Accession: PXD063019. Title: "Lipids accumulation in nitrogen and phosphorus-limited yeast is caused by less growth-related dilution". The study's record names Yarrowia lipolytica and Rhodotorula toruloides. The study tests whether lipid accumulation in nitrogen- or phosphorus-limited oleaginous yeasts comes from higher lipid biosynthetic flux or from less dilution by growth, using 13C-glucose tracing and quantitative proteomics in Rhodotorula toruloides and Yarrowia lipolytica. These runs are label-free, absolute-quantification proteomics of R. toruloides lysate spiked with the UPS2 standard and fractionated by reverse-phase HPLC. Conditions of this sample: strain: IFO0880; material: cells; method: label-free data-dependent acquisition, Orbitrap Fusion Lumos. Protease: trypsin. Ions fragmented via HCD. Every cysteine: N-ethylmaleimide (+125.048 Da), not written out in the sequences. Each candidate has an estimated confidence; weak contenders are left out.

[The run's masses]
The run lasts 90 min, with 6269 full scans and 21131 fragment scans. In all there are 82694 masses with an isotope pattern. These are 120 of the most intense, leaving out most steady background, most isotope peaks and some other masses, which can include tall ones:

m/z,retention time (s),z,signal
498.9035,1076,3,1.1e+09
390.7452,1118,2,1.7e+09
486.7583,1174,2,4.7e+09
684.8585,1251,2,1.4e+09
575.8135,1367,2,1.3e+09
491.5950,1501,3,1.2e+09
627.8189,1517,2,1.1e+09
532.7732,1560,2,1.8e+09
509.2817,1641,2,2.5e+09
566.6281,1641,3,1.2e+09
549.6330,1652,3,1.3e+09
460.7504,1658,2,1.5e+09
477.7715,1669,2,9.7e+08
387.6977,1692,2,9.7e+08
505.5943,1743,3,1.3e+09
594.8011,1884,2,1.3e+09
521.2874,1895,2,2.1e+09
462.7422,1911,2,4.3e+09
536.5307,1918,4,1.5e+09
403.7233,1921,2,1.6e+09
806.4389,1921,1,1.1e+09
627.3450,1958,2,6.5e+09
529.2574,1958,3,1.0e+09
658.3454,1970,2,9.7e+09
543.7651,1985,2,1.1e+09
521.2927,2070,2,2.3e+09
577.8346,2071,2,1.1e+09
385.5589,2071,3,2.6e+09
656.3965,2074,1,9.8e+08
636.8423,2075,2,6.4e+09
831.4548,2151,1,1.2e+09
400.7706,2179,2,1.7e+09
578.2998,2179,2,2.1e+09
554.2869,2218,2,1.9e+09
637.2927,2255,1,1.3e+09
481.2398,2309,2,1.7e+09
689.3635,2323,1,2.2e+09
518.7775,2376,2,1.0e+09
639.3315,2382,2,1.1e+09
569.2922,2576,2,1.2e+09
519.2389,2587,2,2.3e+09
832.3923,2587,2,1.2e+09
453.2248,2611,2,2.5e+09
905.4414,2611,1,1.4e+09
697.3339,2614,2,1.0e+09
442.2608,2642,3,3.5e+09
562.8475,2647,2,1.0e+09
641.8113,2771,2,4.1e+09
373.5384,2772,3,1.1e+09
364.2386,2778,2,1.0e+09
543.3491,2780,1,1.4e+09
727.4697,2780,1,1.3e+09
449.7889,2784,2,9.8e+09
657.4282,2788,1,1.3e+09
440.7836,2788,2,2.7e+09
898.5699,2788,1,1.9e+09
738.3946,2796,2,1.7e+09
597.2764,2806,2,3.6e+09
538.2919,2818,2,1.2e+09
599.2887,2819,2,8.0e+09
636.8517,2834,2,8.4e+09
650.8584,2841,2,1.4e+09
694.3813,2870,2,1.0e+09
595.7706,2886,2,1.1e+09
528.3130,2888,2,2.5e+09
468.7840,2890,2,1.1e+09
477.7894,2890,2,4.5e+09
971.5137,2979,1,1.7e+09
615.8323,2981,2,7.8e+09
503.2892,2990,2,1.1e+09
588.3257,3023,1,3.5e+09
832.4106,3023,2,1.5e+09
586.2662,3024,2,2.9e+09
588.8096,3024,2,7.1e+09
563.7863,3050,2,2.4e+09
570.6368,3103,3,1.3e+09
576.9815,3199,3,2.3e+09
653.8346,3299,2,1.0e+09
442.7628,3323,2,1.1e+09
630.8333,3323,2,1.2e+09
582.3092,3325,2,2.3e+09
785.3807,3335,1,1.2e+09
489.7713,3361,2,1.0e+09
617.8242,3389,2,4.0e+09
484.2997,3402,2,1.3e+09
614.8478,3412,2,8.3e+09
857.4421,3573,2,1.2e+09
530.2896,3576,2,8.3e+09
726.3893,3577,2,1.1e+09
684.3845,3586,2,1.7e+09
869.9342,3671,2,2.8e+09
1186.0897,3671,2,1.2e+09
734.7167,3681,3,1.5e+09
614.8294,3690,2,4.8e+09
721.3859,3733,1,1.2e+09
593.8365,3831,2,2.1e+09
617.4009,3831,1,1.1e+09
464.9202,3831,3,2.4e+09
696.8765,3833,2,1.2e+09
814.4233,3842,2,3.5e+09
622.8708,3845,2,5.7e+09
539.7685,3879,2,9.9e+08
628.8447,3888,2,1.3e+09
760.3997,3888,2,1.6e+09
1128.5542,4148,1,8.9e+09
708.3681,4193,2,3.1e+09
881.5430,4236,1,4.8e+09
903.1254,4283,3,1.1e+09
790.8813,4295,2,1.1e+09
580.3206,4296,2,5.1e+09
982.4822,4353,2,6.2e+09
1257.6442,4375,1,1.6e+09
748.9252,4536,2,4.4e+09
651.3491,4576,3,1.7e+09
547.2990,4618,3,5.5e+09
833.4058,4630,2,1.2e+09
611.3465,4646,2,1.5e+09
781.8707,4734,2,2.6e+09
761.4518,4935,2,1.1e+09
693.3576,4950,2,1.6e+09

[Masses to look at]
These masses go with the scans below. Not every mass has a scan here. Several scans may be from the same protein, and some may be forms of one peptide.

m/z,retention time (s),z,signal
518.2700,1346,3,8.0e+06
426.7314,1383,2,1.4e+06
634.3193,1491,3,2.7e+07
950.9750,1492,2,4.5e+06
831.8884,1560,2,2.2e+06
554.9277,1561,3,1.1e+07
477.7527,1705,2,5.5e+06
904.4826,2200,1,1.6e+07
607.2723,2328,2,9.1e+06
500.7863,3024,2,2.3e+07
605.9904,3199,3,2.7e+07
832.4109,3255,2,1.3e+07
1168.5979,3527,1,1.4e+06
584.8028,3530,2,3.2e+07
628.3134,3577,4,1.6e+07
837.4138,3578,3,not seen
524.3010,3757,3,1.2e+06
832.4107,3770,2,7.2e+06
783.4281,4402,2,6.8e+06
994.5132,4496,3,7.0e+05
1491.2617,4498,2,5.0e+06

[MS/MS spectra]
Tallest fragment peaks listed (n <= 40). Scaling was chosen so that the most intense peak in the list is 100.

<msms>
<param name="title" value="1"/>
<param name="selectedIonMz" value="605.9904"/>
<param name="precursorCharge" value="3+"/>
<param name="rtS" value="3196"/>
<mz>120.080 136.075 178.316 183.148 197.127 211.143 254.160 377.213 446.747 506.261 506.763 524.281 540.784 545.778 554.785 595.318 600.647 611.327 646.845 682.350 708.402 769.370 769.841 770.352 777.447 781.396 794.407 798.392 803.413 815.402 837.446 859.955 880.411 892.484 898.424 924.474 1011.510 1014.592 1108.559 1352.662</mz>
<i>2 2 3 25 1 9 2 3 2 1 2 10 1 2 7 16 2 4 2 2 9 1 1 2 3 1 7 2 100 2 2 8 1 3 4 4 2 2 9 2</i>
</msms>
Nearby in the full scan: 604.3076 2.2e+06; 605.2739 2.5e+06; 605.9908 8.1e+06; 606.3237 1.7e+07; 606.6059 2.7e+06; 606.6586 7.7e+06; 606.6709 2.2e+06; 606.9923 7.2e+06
Candidate: PLPRPTTESELAFTTR (confidence 0.99)
Matched peaks:
* 803.413 = y14++
* 183.148 = a2
* 595.318 = y5
* 524.281 = y4
* 211.143 = b2
* 1108.559 = b10
* 708.402 = y6
* 859.955 = y15++
* 794.407 = y14-H2O++
* 554.785 = b10++
* 924.474 = y8
* 611.327 = b11++
* 892.484 = b8
* 377.213 = y3
* 682.350 = internal-PRPTTE
* 545.778 = b10-H2O++
* 837.446 = y7
* 1352.662 = y12
* 254.160 = internal-PR
* 646.845 = b12++
* 120.080 = immonium F
* 446.747 = b8++

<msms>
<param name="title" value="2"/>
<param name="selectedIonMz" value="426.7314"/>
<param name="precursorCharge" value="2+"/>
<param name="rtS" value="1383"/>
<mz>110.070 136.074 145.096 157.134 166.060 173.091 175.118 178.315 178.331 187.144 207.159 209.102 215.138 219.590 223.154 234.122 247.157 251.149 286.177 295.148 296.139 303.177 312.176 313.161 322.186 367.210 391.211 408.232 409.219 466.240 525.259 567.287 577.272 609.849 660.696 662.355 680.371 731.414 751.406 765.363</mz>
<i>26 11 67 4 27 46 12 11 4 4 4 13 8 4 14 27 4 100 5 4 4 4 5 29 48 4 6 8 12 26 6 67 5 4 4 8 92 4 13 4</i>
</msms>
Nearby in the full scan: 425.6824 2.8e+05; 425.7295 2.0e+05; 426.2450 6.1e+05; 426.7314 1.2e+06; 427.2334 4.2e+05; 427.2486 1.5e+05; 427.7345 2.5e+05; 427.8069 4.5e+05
Candidate: TALTYQR (confidence 0.99)
Matched peaks:
* 680.371 = y5
* 567.287 = y4
* 145.096 = a2
* 173.091 = b2
* 466.240 = y3
* 751.406 = y6
* 175.118 = y1
* 136.074 = immonium Y
* 662.355 = y5-H2O
* 215.138 = internal-LT
* 286.177 = b3
* 187.144 = internal-LT-CO
* 303.177 = y2

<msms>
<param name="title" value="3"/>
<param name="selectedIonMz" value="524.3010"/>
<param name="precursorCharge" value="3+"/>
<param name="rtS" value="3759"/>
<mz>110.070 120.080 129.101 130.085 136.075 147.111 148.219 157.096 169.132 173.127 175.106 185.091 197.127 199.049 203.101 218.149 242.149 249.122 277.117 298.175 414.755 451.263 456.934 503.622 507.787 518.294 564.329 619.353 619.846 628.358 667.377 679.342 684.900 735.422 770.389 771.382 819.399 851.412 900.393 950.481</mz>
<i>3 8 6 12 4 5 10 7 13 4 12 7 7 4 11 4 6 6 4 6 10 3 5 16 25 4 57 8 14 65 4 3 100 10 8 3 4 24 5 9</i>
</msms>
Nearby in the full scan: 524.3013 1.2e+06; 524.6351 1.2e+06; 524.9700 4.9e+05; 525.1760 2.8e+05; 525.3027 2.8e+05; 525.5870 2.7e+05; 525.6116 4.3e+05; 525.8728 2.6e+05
Candidate: TTLQLADEAALLRR (confidence 0.90)
Matched peaks:
* 684.900 = y12++
* 628.358 = b6
* 564.329 = y10++
* 507.787 = y9++
* 619.846 = y11-NH3++
* 175.106 = a2
* 203.101 = b2
* 735.422 = y13++
* 414.755 = y7++
* 619.353 = y11-H2O++
* 185.091 = b2-H2O
* 298.175 = b3-H2O
* 242.149 = internal-LQ
* 456.934 = y12+++
* 518.294 = prec-H2O+++

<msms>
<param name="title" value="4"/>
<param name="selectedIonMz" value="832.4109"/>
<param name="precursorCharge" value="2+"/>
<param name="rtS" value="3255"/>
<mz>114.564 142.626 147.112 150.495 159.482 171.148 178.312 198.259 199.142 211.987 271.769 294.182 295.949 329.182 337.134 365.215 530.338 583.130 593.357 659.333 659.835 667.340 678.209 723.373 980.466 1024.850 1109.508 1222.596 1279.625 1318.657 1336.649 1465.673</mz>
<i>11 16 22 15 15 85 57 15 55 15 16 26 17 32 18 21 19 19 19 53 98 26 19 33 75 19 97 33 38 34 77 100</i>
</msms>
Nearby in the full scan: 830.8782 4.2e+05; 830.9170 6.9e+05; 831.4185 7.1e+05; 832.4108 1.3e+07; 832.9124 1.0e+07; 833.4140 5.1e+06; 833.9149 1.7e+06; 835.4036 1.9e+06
Candidate: VVEGGIEEQTEQAFK (confidence 0.99)
Matched peaks:
* 1465.673 = y13
* 1109.508 = y9
* 171.148 = a2
* 1336.649 = y12
* 980.466 = y8
* 199.142 = b2
* 1279.625 = y11
* 1222.596 = y10
* 723.373 = y6
* 294.182 = y2
* 147.112 = y1
* 365.215 = y3

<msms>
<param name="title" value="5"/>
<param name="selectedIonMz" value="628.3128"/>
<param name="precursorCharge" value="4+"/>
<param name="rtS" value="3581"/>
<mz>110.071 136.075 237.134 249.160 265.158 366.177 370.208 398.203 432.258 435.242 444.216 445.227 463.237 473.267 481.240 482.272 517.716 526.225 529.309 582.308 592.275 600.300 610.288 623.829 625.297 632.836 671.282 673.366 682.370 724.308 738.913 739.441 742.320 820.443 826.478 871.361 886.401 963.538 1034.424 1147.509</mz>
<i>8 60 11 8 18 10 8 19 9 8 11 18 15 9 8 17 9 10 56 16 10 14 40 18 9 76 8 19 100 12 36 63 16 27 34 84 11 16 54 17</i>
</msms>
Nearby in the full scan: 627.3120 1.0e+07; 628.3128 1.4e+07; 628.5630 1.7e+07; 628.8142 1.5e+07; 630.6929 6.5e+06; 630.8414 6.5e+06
Candidate: VHEMSSAEYLVTAEHSPLPSAVR (confidence 0.99)
Matched peaks:
* 682.370 = y13++
* 871.361 = b8
* 632.836 = y12++
* 739.441 = y7
* 136.075 = immonium Y
* 529.309 = y5
* 1034.424 = b9
* 738.913 = y14++
* 826.478 = y8
* 820.443 = y15++
* 673.366 = y13-H2O++
* 623.829 = y12-H2O++
* 265.158 = y5++
* 482.272 = y9++
* 1147.509 = b10
* 742.320 = b7
* 582.308 = y11++
* 963.538 = y9
* 724.308 = b7-H2O
* 886.401 = b16++
* 237.134 = b2
* 366.177 = b3
* 517.716 = b9++
* 473.267 = y9-H2O++
* 432.258 = y4
* 671.282 = b6
* 110.071 = immonium H

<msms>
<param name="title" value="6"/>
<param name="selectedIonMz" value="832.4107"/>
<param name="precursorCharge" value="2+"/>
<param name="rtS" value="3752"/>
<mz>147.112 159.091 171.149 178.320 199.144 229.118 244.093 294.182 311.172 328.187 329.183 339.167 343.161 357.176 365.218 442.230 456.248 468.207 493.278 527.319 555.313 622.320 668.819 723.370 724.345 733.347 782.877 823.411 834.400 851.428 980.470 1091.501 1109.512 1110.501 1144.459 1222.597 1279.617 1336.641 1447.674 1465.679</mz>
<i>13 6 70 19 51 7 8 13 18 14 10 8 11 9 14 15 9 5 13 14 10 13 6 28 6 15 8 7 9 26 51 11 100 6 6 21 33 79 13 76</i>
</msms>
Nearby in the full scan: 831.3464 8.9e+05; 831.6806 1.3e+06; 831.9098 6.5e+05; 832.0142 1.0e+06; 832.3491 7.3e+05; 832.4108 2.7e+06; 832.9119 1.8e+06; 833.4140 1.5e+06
The same precursor as scan 4, but 8 min later. Shared peaks include that scan's y3, y6, y8, y9, y10, y11, y12 and y13.
Candidate: VVEGGIEEQTEQAFK (confidence 0.99)
Matched peaks:
* 1109.512 = y9
* 1336.641 = y12
* 1465.679 = y13
* 171.149 = a2
* 980.470 = y8
* 199.144 = b2
* 1279.617 = y11
* 723.370 = y6
* 851.428 = y7
* 1222.597 = y10
* 442.230 = b5
* 733.347 = y13++
* 365.218 = y3
* 527.319 = a6
* 328.187 = b3
* 493.278 = y4
* 1447.674 = y13-H2O
* 294.182 = y2
* 147.112 = y1
* 622.320 = y5
* 1091.501 = y9-H2O
* 343.161 = internal-VEGG
* 555.313 = b6
* 834.400 = y7-NH3
* 357.176 = internal-EGGI
* 244.093 = internal-EGG
* 782.877 = y14++
* 823.411 = prec-H2O++
* 229.118 = internal-VE
* 668.819 = y12++
* 724.345 = y13-H2O++

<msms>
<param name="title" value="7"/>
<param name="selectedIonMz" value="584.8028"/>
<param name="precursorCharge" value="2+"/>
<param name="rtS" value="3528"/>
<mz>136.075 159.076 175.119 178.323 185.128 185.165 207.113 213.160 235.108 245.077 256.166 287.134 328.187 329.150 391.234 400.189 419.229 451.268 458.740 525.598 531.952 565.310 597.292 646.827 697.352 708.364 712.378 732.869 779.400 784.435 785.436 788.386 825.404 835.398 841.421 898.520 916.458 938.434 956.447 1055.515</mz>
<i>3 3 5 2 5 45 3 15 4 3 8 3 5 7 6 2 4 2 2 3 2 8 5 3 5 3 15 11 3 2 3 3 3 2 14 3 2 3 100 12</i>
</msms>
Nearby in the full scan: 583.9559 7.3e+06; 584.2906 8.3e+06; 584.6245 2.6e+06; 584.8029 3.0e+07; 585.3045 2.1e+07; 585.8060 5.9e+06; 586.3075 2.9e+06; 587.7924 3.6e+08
Candidate: LVDEFNYIR (confidence 0.99)
Matched peaks:
* 956.447 = y7
* 185.165 = a2
* 712.378 = y5
* 213.160 = b2
* 841.421 = y6
* 1055.515 = y8
* 565.310 = y4
* 328.187 = b3
* 175.119 = y1
* 245.077 = internal-DE
* 938.434 = y7-H2O
* 136.075 = immonium Y
* 451.268 = y3

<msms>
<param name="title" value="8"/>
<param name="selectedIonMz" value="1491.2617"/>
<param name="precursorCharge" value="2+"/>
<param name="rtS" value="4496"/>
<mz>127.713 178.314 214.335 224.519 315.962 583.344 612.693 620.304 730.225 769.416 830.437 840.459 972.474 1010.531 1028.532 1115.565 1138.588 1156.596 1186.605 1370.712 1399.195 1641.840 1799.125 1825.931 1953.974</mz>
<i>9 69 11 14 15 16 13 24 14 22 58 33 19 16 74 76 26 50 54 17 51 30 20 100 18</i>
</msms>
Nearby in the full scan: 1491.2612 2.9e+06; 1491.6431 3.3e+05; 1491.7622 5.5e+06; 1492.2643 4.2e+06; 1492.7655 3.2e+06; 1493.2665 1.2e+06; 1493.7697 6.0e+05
Candidate: LAPSTLWASTQPSPSSAIASPTPLSSSSPR (confidence 0.90)
Matched peaks:
* 1825.931 = y19
* 1115.565 = y11
* 1028.532 = b10
* 830.437 = y8
* 1186.605 = y12
* 1399.195 = y28++
* 1156.596 = b11
* 840.459 = b8
* 1641.840 = y17
* 1138.588 = b11-H2O
* 620.304 = y6
* 769.416 = b7
* 1953.974 = b20
* 1370.712 = y14
* 1010.531 = b10-H2O
* 583.344 = b6

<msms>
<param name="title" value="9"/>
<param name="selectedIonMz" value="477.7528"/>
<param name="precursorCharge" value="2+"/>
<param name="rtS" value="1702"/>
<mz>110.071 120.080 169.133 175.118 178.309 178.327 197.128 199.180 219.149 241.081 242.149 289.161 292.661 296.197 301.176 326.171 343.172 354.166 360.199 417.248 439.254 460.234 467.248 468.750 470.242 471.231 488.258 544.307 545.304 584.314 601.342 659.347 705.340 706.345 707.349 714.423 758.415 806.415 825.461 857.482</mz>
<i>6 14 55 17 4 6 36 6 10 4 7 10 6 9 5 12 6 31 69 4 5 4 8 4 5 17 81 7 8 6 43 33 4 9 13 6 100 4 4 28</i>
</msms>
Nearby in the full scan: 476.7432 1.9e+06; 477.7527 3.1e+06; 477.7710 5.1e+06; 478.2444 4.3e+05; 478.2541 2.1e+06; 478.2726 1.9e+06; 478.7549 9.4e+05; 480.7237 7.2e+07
Candidate: EE(-18.01)ILQANR (confidence 0.55) / E(-18.01)EILQANR (confidence 0.35)
Too few site-determining ions to place the modification firmly.
Matched peaks under the best match:
* 488.258 = y4
* 360.199 = y3
* 601.342 = y5
* 354.166 = b3
* 471.231 = y4-NH3
* 175.118 = y1
* 326.171 = a3
* 289.161 = y2
* 467.248 = b4
* 242.149 = internal-LQ
* 343.172 = y3-NH3
* 584.314 = y5-NH3
* 292.661 = y5-NH3++
* 714.423 = y6
* 439.254 = a4
* 301.176 = y5++
* 468.750 = prec-H2O++
* 825.461 = y7
* 241.081 = b2

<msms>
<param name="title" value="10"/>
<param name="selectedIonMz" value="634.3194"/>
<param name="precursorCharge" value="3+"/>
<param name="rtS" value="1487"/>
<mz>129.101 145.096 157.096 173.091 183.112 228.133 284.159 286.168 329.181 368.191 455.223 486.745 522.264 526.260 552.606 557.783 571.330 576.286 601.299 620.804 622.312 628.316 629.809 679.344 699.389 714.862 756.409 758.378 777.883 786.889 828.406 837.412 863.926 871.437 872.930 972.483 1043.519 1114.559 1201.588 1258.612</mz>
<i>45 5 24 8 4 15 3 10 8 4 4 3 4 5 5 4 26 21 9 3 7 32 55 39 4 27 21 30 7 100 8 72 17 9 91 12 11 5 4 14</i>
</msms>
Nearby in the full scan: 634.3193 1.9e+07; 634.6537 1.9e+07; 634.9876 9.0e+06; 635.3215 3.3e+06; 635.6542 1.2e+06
Candidate: GVATGSAVGSAATDGGAPGGGRK (confidence 0.99)
Matched peaks:
* 786.889 = y19++
* 872.930 = y21++
* 837.412 = y20++
* 629.809 = y15++
* 129.101 = a2
* 679.344 = y16++
* 628.316 = prec-H2O+++
* 758.378 = y18++
* 714.862 = y17++
* 571.330 = y6
* 157.096 = b2
* 756.409 = y9
* 863.926 = y21-H2O++
* 228.133 = b3
* 1258.612 = y15
* 972.483 = y11
* 1043.519 = y12
* 286.168 = y6++
* 871.437 = y10
* 601.299 = y14++
* 828.406 = y20-H2O++
* 329.181 = b4
* 173.091 = internal-AT
* 777.883 = y19-H2O++
* 145.096 = internal-AT-CO
* 526.260 = b7-H2O
* 1114.559 = y13
* 522.264 = y12++
* 1201.588 = y14
* 699.389 = y8
* 368.191 = b5-H2O
* 455.223 = b6-H2O
* 557.783 = y13++
* 486.745 = y11++
* 620.804 = y15-H2O++

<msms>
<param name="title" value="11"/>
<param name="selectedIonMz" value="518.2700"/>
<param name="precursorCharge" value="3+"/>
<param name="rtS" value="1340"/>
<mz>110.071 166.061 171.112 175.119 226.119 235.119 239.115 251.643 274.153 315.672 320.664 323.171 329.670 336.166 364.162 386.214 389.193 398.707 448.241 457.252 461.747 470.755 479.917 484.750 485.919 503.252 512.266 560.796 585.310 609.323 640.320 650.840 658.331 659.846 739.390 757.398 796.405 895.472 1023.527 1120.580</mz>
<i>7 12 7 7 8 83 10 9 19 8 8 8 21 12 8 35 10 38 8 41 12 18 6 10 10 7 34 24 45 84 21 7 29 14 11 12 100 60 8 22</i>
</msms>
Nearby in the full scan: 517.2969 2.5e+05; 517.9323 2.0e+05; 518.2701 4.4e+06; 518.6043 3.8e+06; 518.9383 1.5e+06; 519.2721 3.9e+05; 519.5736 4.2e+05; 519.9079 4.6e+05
Candidate: ERMLQVYTLPM(+15.99)R (confidence 0.55)
Matched peaks:
* 796.405 = y6
* 895.472 = y7
* 398.707 = y6++
* 512.266 = y8++
* 658.331 = b5
* 329.670 = b5++
* 640.320 = b5-H2O
* 757.398 = b6
* 739.390 = b6-H2O
* 389.193 = a3
* 448.241 = y7++
* 320.664 = b5-H2O++
* 1023.527 = y8
* 175.119 = y1

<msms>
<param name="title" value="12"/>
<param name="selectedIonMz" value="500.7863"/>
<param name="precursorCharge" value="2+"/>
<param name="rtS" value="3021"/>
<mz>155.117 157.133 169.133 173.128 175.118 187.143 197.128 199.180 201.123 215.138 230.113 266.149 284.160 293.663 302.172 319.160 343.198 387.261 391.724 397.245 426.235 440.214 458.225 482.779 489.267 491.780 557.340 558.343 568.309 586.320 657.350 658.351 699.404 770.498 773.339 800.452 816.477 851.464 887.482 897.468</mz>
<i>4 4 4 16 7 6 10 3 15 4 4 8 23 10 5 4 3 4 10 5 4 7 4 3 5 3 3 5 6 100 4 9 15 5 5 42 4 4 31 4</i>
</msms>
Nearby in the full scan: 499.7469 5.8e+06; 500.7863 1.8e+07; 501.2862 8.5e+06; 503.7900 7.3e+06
Candidate: LSTLPGLGDK (confidence 0.99)
Matched peaks:
* 586.320 = y6
* 800.452 = y8
* 887.482 = y9
* 284.160 = b3-H2O
* 173.128 = a2
* 201.123 = b2
* 699.404 = y7
* 293.663 = y6++
* 197.128 = internal-TL-H2O
* 391.724 = y8-H2O++
* 440.214 = internal-PGLGD
* 187.143 = internal-TL-CO
* 568.309 = y6-H2O
* 397.245 = b4-H2O
* 302.172 = b3
* 489.267 = y5
* 215.138 = internal-TL
* 319.160 = y3
* 491.780 = prec-H2O++

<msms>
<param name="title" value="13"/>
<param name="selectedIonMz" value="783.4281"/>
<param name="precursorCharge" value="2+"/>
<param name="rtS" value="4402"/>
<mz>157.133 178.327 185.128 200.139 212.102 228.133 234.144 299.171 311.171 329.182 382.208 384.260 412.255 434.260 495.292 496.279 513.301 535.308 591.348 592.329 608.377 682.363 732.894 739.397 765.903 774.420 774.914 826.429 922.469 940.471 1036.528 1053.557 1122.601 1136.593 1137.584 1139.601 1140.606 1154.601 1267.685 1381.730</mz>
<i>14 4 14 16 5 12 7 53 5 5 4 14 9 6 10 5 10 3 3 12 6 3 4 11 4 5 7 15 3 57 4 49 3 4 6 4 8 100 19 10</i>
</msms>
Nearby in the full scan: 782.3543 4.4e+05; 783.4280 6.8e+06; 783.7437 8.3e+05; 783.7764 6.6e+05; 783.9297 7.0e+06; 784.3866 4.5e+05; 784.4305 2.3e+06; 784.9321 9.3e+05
Candidate: ALNITINSFGTSLSK (confidence 0.99)
Matched peaks:
* 1154.601 = y11
* 940.471 = y9
* 299.171 = b3
* 1053.557 = y10
* 1267.685 = y12
* 200.139 = internal-LN-CO
* 826.429 = y8
* 384.260 = a4
* 185.128 = b2
* 157.133 = a2
* 592.329 = y6
* 228.133 = internal-LN
* 739.397 = y7
* 513.301 = b5
* 1381.730 = y13
* 495.292 = b5-H2O
* 412.255 = b4
* 234.144 = y2
* 774.914 = prec-NH3++
* 608.377 = b6-H2O
* 1137.584 = y11-NH3
* 434.260 = y4
* 329.182 = internal-NIT
* 496.279 = b5-NH3
* 311.171 = internal-NIT-H2O
* 774.420 = prec-H2O++
* 1136.593 = y11-H2O
* 1036.528 = y10-NH3
* 535.308 = y5
* 922.469 = y9-H2O
* 682.363 = y13-H2O++

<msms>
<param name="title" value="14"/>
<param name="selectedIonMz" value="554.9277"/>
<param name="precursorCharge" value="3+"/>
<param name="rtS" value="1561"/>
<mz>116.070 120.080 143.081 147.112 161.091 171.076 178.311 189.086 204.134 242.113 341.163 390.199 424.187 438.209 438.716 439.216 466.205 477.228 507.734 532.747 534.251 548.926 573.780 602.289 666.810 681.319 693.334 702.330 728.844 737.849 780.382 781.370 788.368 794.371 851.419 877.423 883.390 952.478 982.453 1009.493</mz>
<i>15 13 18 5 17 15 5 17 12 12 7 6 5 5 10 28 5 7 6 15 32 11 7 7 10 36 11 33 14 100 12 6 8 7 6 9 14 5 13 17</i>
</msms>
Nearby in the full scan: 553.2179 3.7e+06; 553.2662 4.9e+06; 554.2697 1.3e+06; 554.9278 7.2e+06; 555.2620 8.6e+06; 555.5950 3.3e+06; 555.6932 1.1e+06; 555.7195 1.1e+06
Candidate: STAAEGHGTAVFGSGEGK (confidence 0.99)
Matched peaks:
* 737.849 = y16++
* 681.319 = y7
* 702.330 = y15++
* 534.251 = y6
* 143.081 = internal-AA
* 161.091 = a2
* 189.086 = b2
* 1009.493 = y11
* 171.076 = b2-H2O
* 728.844 = y16-H2O++
* 883.390 = b10
* 982.453 = b11
* 120.080 = immonium F
* 780.382 = y8
* 204.134 = y2
* 242.113 = b3-H2O
* 548.926 = prec-H2O+++
* 666.810 = y14++
* 788.368 = y17++
* 573.780 = y12++
* 341.163 = y7++
* 602.289 = y13++
* 477.228 = y5
* 851.419 = y9
* 390.199 = y4
* 952.478 = y10
* 147.112 = y1

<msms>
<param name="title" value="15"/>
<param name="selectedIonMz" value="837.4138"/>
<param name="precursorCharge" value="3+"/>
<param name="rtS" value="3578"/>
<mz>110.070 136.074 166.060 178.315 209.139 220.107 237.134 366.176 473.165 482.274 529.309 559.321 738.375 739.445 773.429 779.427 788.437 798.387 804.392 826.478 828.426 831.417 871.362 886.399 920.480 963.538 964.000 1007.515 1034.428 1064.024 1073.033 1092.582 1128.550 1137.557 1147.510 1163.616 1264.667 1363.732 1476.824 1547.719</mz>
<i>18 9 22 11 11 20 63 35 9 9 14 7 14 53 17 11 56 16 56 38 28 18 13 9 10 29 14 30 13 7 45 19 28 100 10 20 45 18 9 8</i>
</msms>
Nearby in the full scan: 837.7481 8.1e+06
The same neutral mass as scan 5, in a different charge state and at about the same time. Shared peaks include that scan's b9, b10, b16++, y5, y7, y8, y9 and y9++.
Candidate: VHEMSSAEYLVTAEHSPLPSAVR (confidence 0.99)
Matched peaks:
* 1137.557 = y21++
* 237.134 = b2
* 804.392 = y22+++
* 739.445 = y7
* 1073.033 = y20++
* 1264.667 = y12
* 826.478 = y8
* 366.176 = b3
* 1007.515 = y19++
* 963.538 = y9
* 1128.550 = y21-H2O++
* 1163.616 = y11
* 1092.582 = y10
* 831.417 = prec-H2O+++
* 1363.732 = y13
* 110.070 = immonium H
* 964.000 = y18++
* 529.309 = y5
* 1034.428 = b9
* 871.362 = b8
* 209.139 = a2
* 1147.510 = b10
* 920.480 = y17++
* 482.274 = y9++
* 136.074 = immonium Y
* 1476.824 = y14
* 886.399 = b16++
* 1547.719 = b14
* 1064.024 = y20-H2O++

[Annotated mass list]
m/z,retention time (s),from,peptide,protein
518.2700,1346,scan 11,ERMLQVYTLPM(+15.99)R (uncertain),"RHTO0S20e02102g1_1 (A0A061BFQ1), if the peptide is right"
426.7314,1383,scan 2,TALTYQR,a variant or close relative of RHTO0S20e02102g1_1 (A0A061BFQ1)
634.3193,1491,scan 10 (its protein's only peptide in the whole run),GVATGSAVGSAATDGGAPGGGRK,"BY PROTMAP: gi|472588383|gb|EMS25855.1| zinc finger, C2H2-type domain containing protein [Rhodosporidium toruloides NP11] gi|647396175|emb|CDR38198.1| RHTO0S03e05622g1_1 [Rhodosporidium toruloides] (A0A0K3C855) (rests on one peptide)"
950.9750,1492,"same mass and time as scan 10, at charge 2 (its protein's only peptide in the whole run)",GVATGSAVGSAATDGGAPGGGRK,"BY PROTMAP: gi|472588383|gb|EMS25855.1| zinc finger, C2H2-type domain containing protein [Rhodosporidium toruloides NP11] gi|647396175|emb|CDR38198.1| RHTO0S03e05622g1_1 [Rhodosporidium toruloides] (A0A0K3C855) (rests on one peptide)"
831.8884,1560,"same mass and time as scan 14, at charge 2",STAAEGHGTAVFGSGEGK,glutamate-5-semialdehyde dehydrogenase (A0A0K3CIN0)
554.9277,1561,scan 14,STAAEGHGTAVFGSGEGK,glutamate-5-semialdehyde dehydrogenase (A0A0K3CIN0)
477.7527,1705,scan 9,EE(-18.01)ILQANR (site uncertain),glutamate-5-semialdehyde dehydrogenase (A0A0K3CIN0)
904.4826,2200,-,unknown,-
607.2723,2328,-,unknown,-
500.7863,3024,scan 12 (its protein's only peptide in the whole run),LSTLPGLGDK,Restriction endonuclease type II-like protein (A0A0K3C8T5) (rests on one peptide)
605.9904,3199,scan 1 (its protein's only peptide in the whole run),PLPRPTTESELAFTTR,Geranylgeranyl transferase type-2 subunit alpha (A0A0K3CJM8) (rests on one peptide)
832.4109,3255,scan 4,VVEGGIEEQTEQAFK,RHTO0S09e04808g1_1 (A0A061B9C0)
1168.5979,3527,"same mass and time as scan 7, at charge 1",LVDEFNYIR,V-type proton ATPase subunit (A0A511KLU2)
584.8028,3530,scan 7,LVDEFNYIR,V-type proton ATPase subunit (A0A511KLU2)
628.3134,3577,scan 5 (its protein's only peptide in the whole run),VHEMSSAEYLVTAEHSPLPSAVR,FGENESH: predicted gene_2.654 protein (A0A0K3C7E4) (rests on one peptide)
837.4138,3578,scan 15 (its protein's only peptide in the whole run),VHEMSSAEYLVTAEHSPLPSAVR,FGENESH: predicted gene_2.654 protein (A0A0K3C7E4) (rests on one peptide)
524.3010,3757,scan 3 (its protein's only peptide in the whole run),TTLQLADEAALLRR,Nucleolus and neural progenitor protein-like N-terminal domain-containing protein (A0A0K3C997) (rests on one peptide)
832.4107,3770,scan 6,VVEGGIEEQTEQAFK,RHTO0S09e04808g1_1 (A0A061B9C0)
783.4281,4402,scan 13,ALNITINSFGTSLSK,V-type proton ATPase subunit (A0A511KLU2)
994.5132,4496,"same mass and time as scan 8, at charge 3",LAPSTLWASTQPSPSSAIASPTPLSSSSPR,a variant or close relative of RHTO0S20e02102g1_1 (A0A061BFQ1)
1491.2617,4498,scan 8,LAPSTLWASTQPSPSSAIASPTPLSSSSPR,a variant or close relative of RHTO0S20e02102g1_1 (A0A061BFQ1)

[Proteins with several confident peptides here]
- Scans 2 and 8: 2 peptides of RHTO0S20e02102g1_1 (RHTO0S_20e02102g, A0A061BFQ1) or of its close relatives. Scan 11 may belong here too.
- Scans 7 and 13: 2 peptides of V-type proton ATPase subunit (Rt10032_c14g5365, A0A511KLU2). These scans cover residues 75-83 and 217-231 of its 364 residues.
- Scans 9 and 14: 2 peptides of glutamate-5-semialdehyde dehydrogenase (FGENESH: predicted gene_8.504, A0A0K3CIN0). These scans cover residues 48-55 and 430-447 of its 462 residues.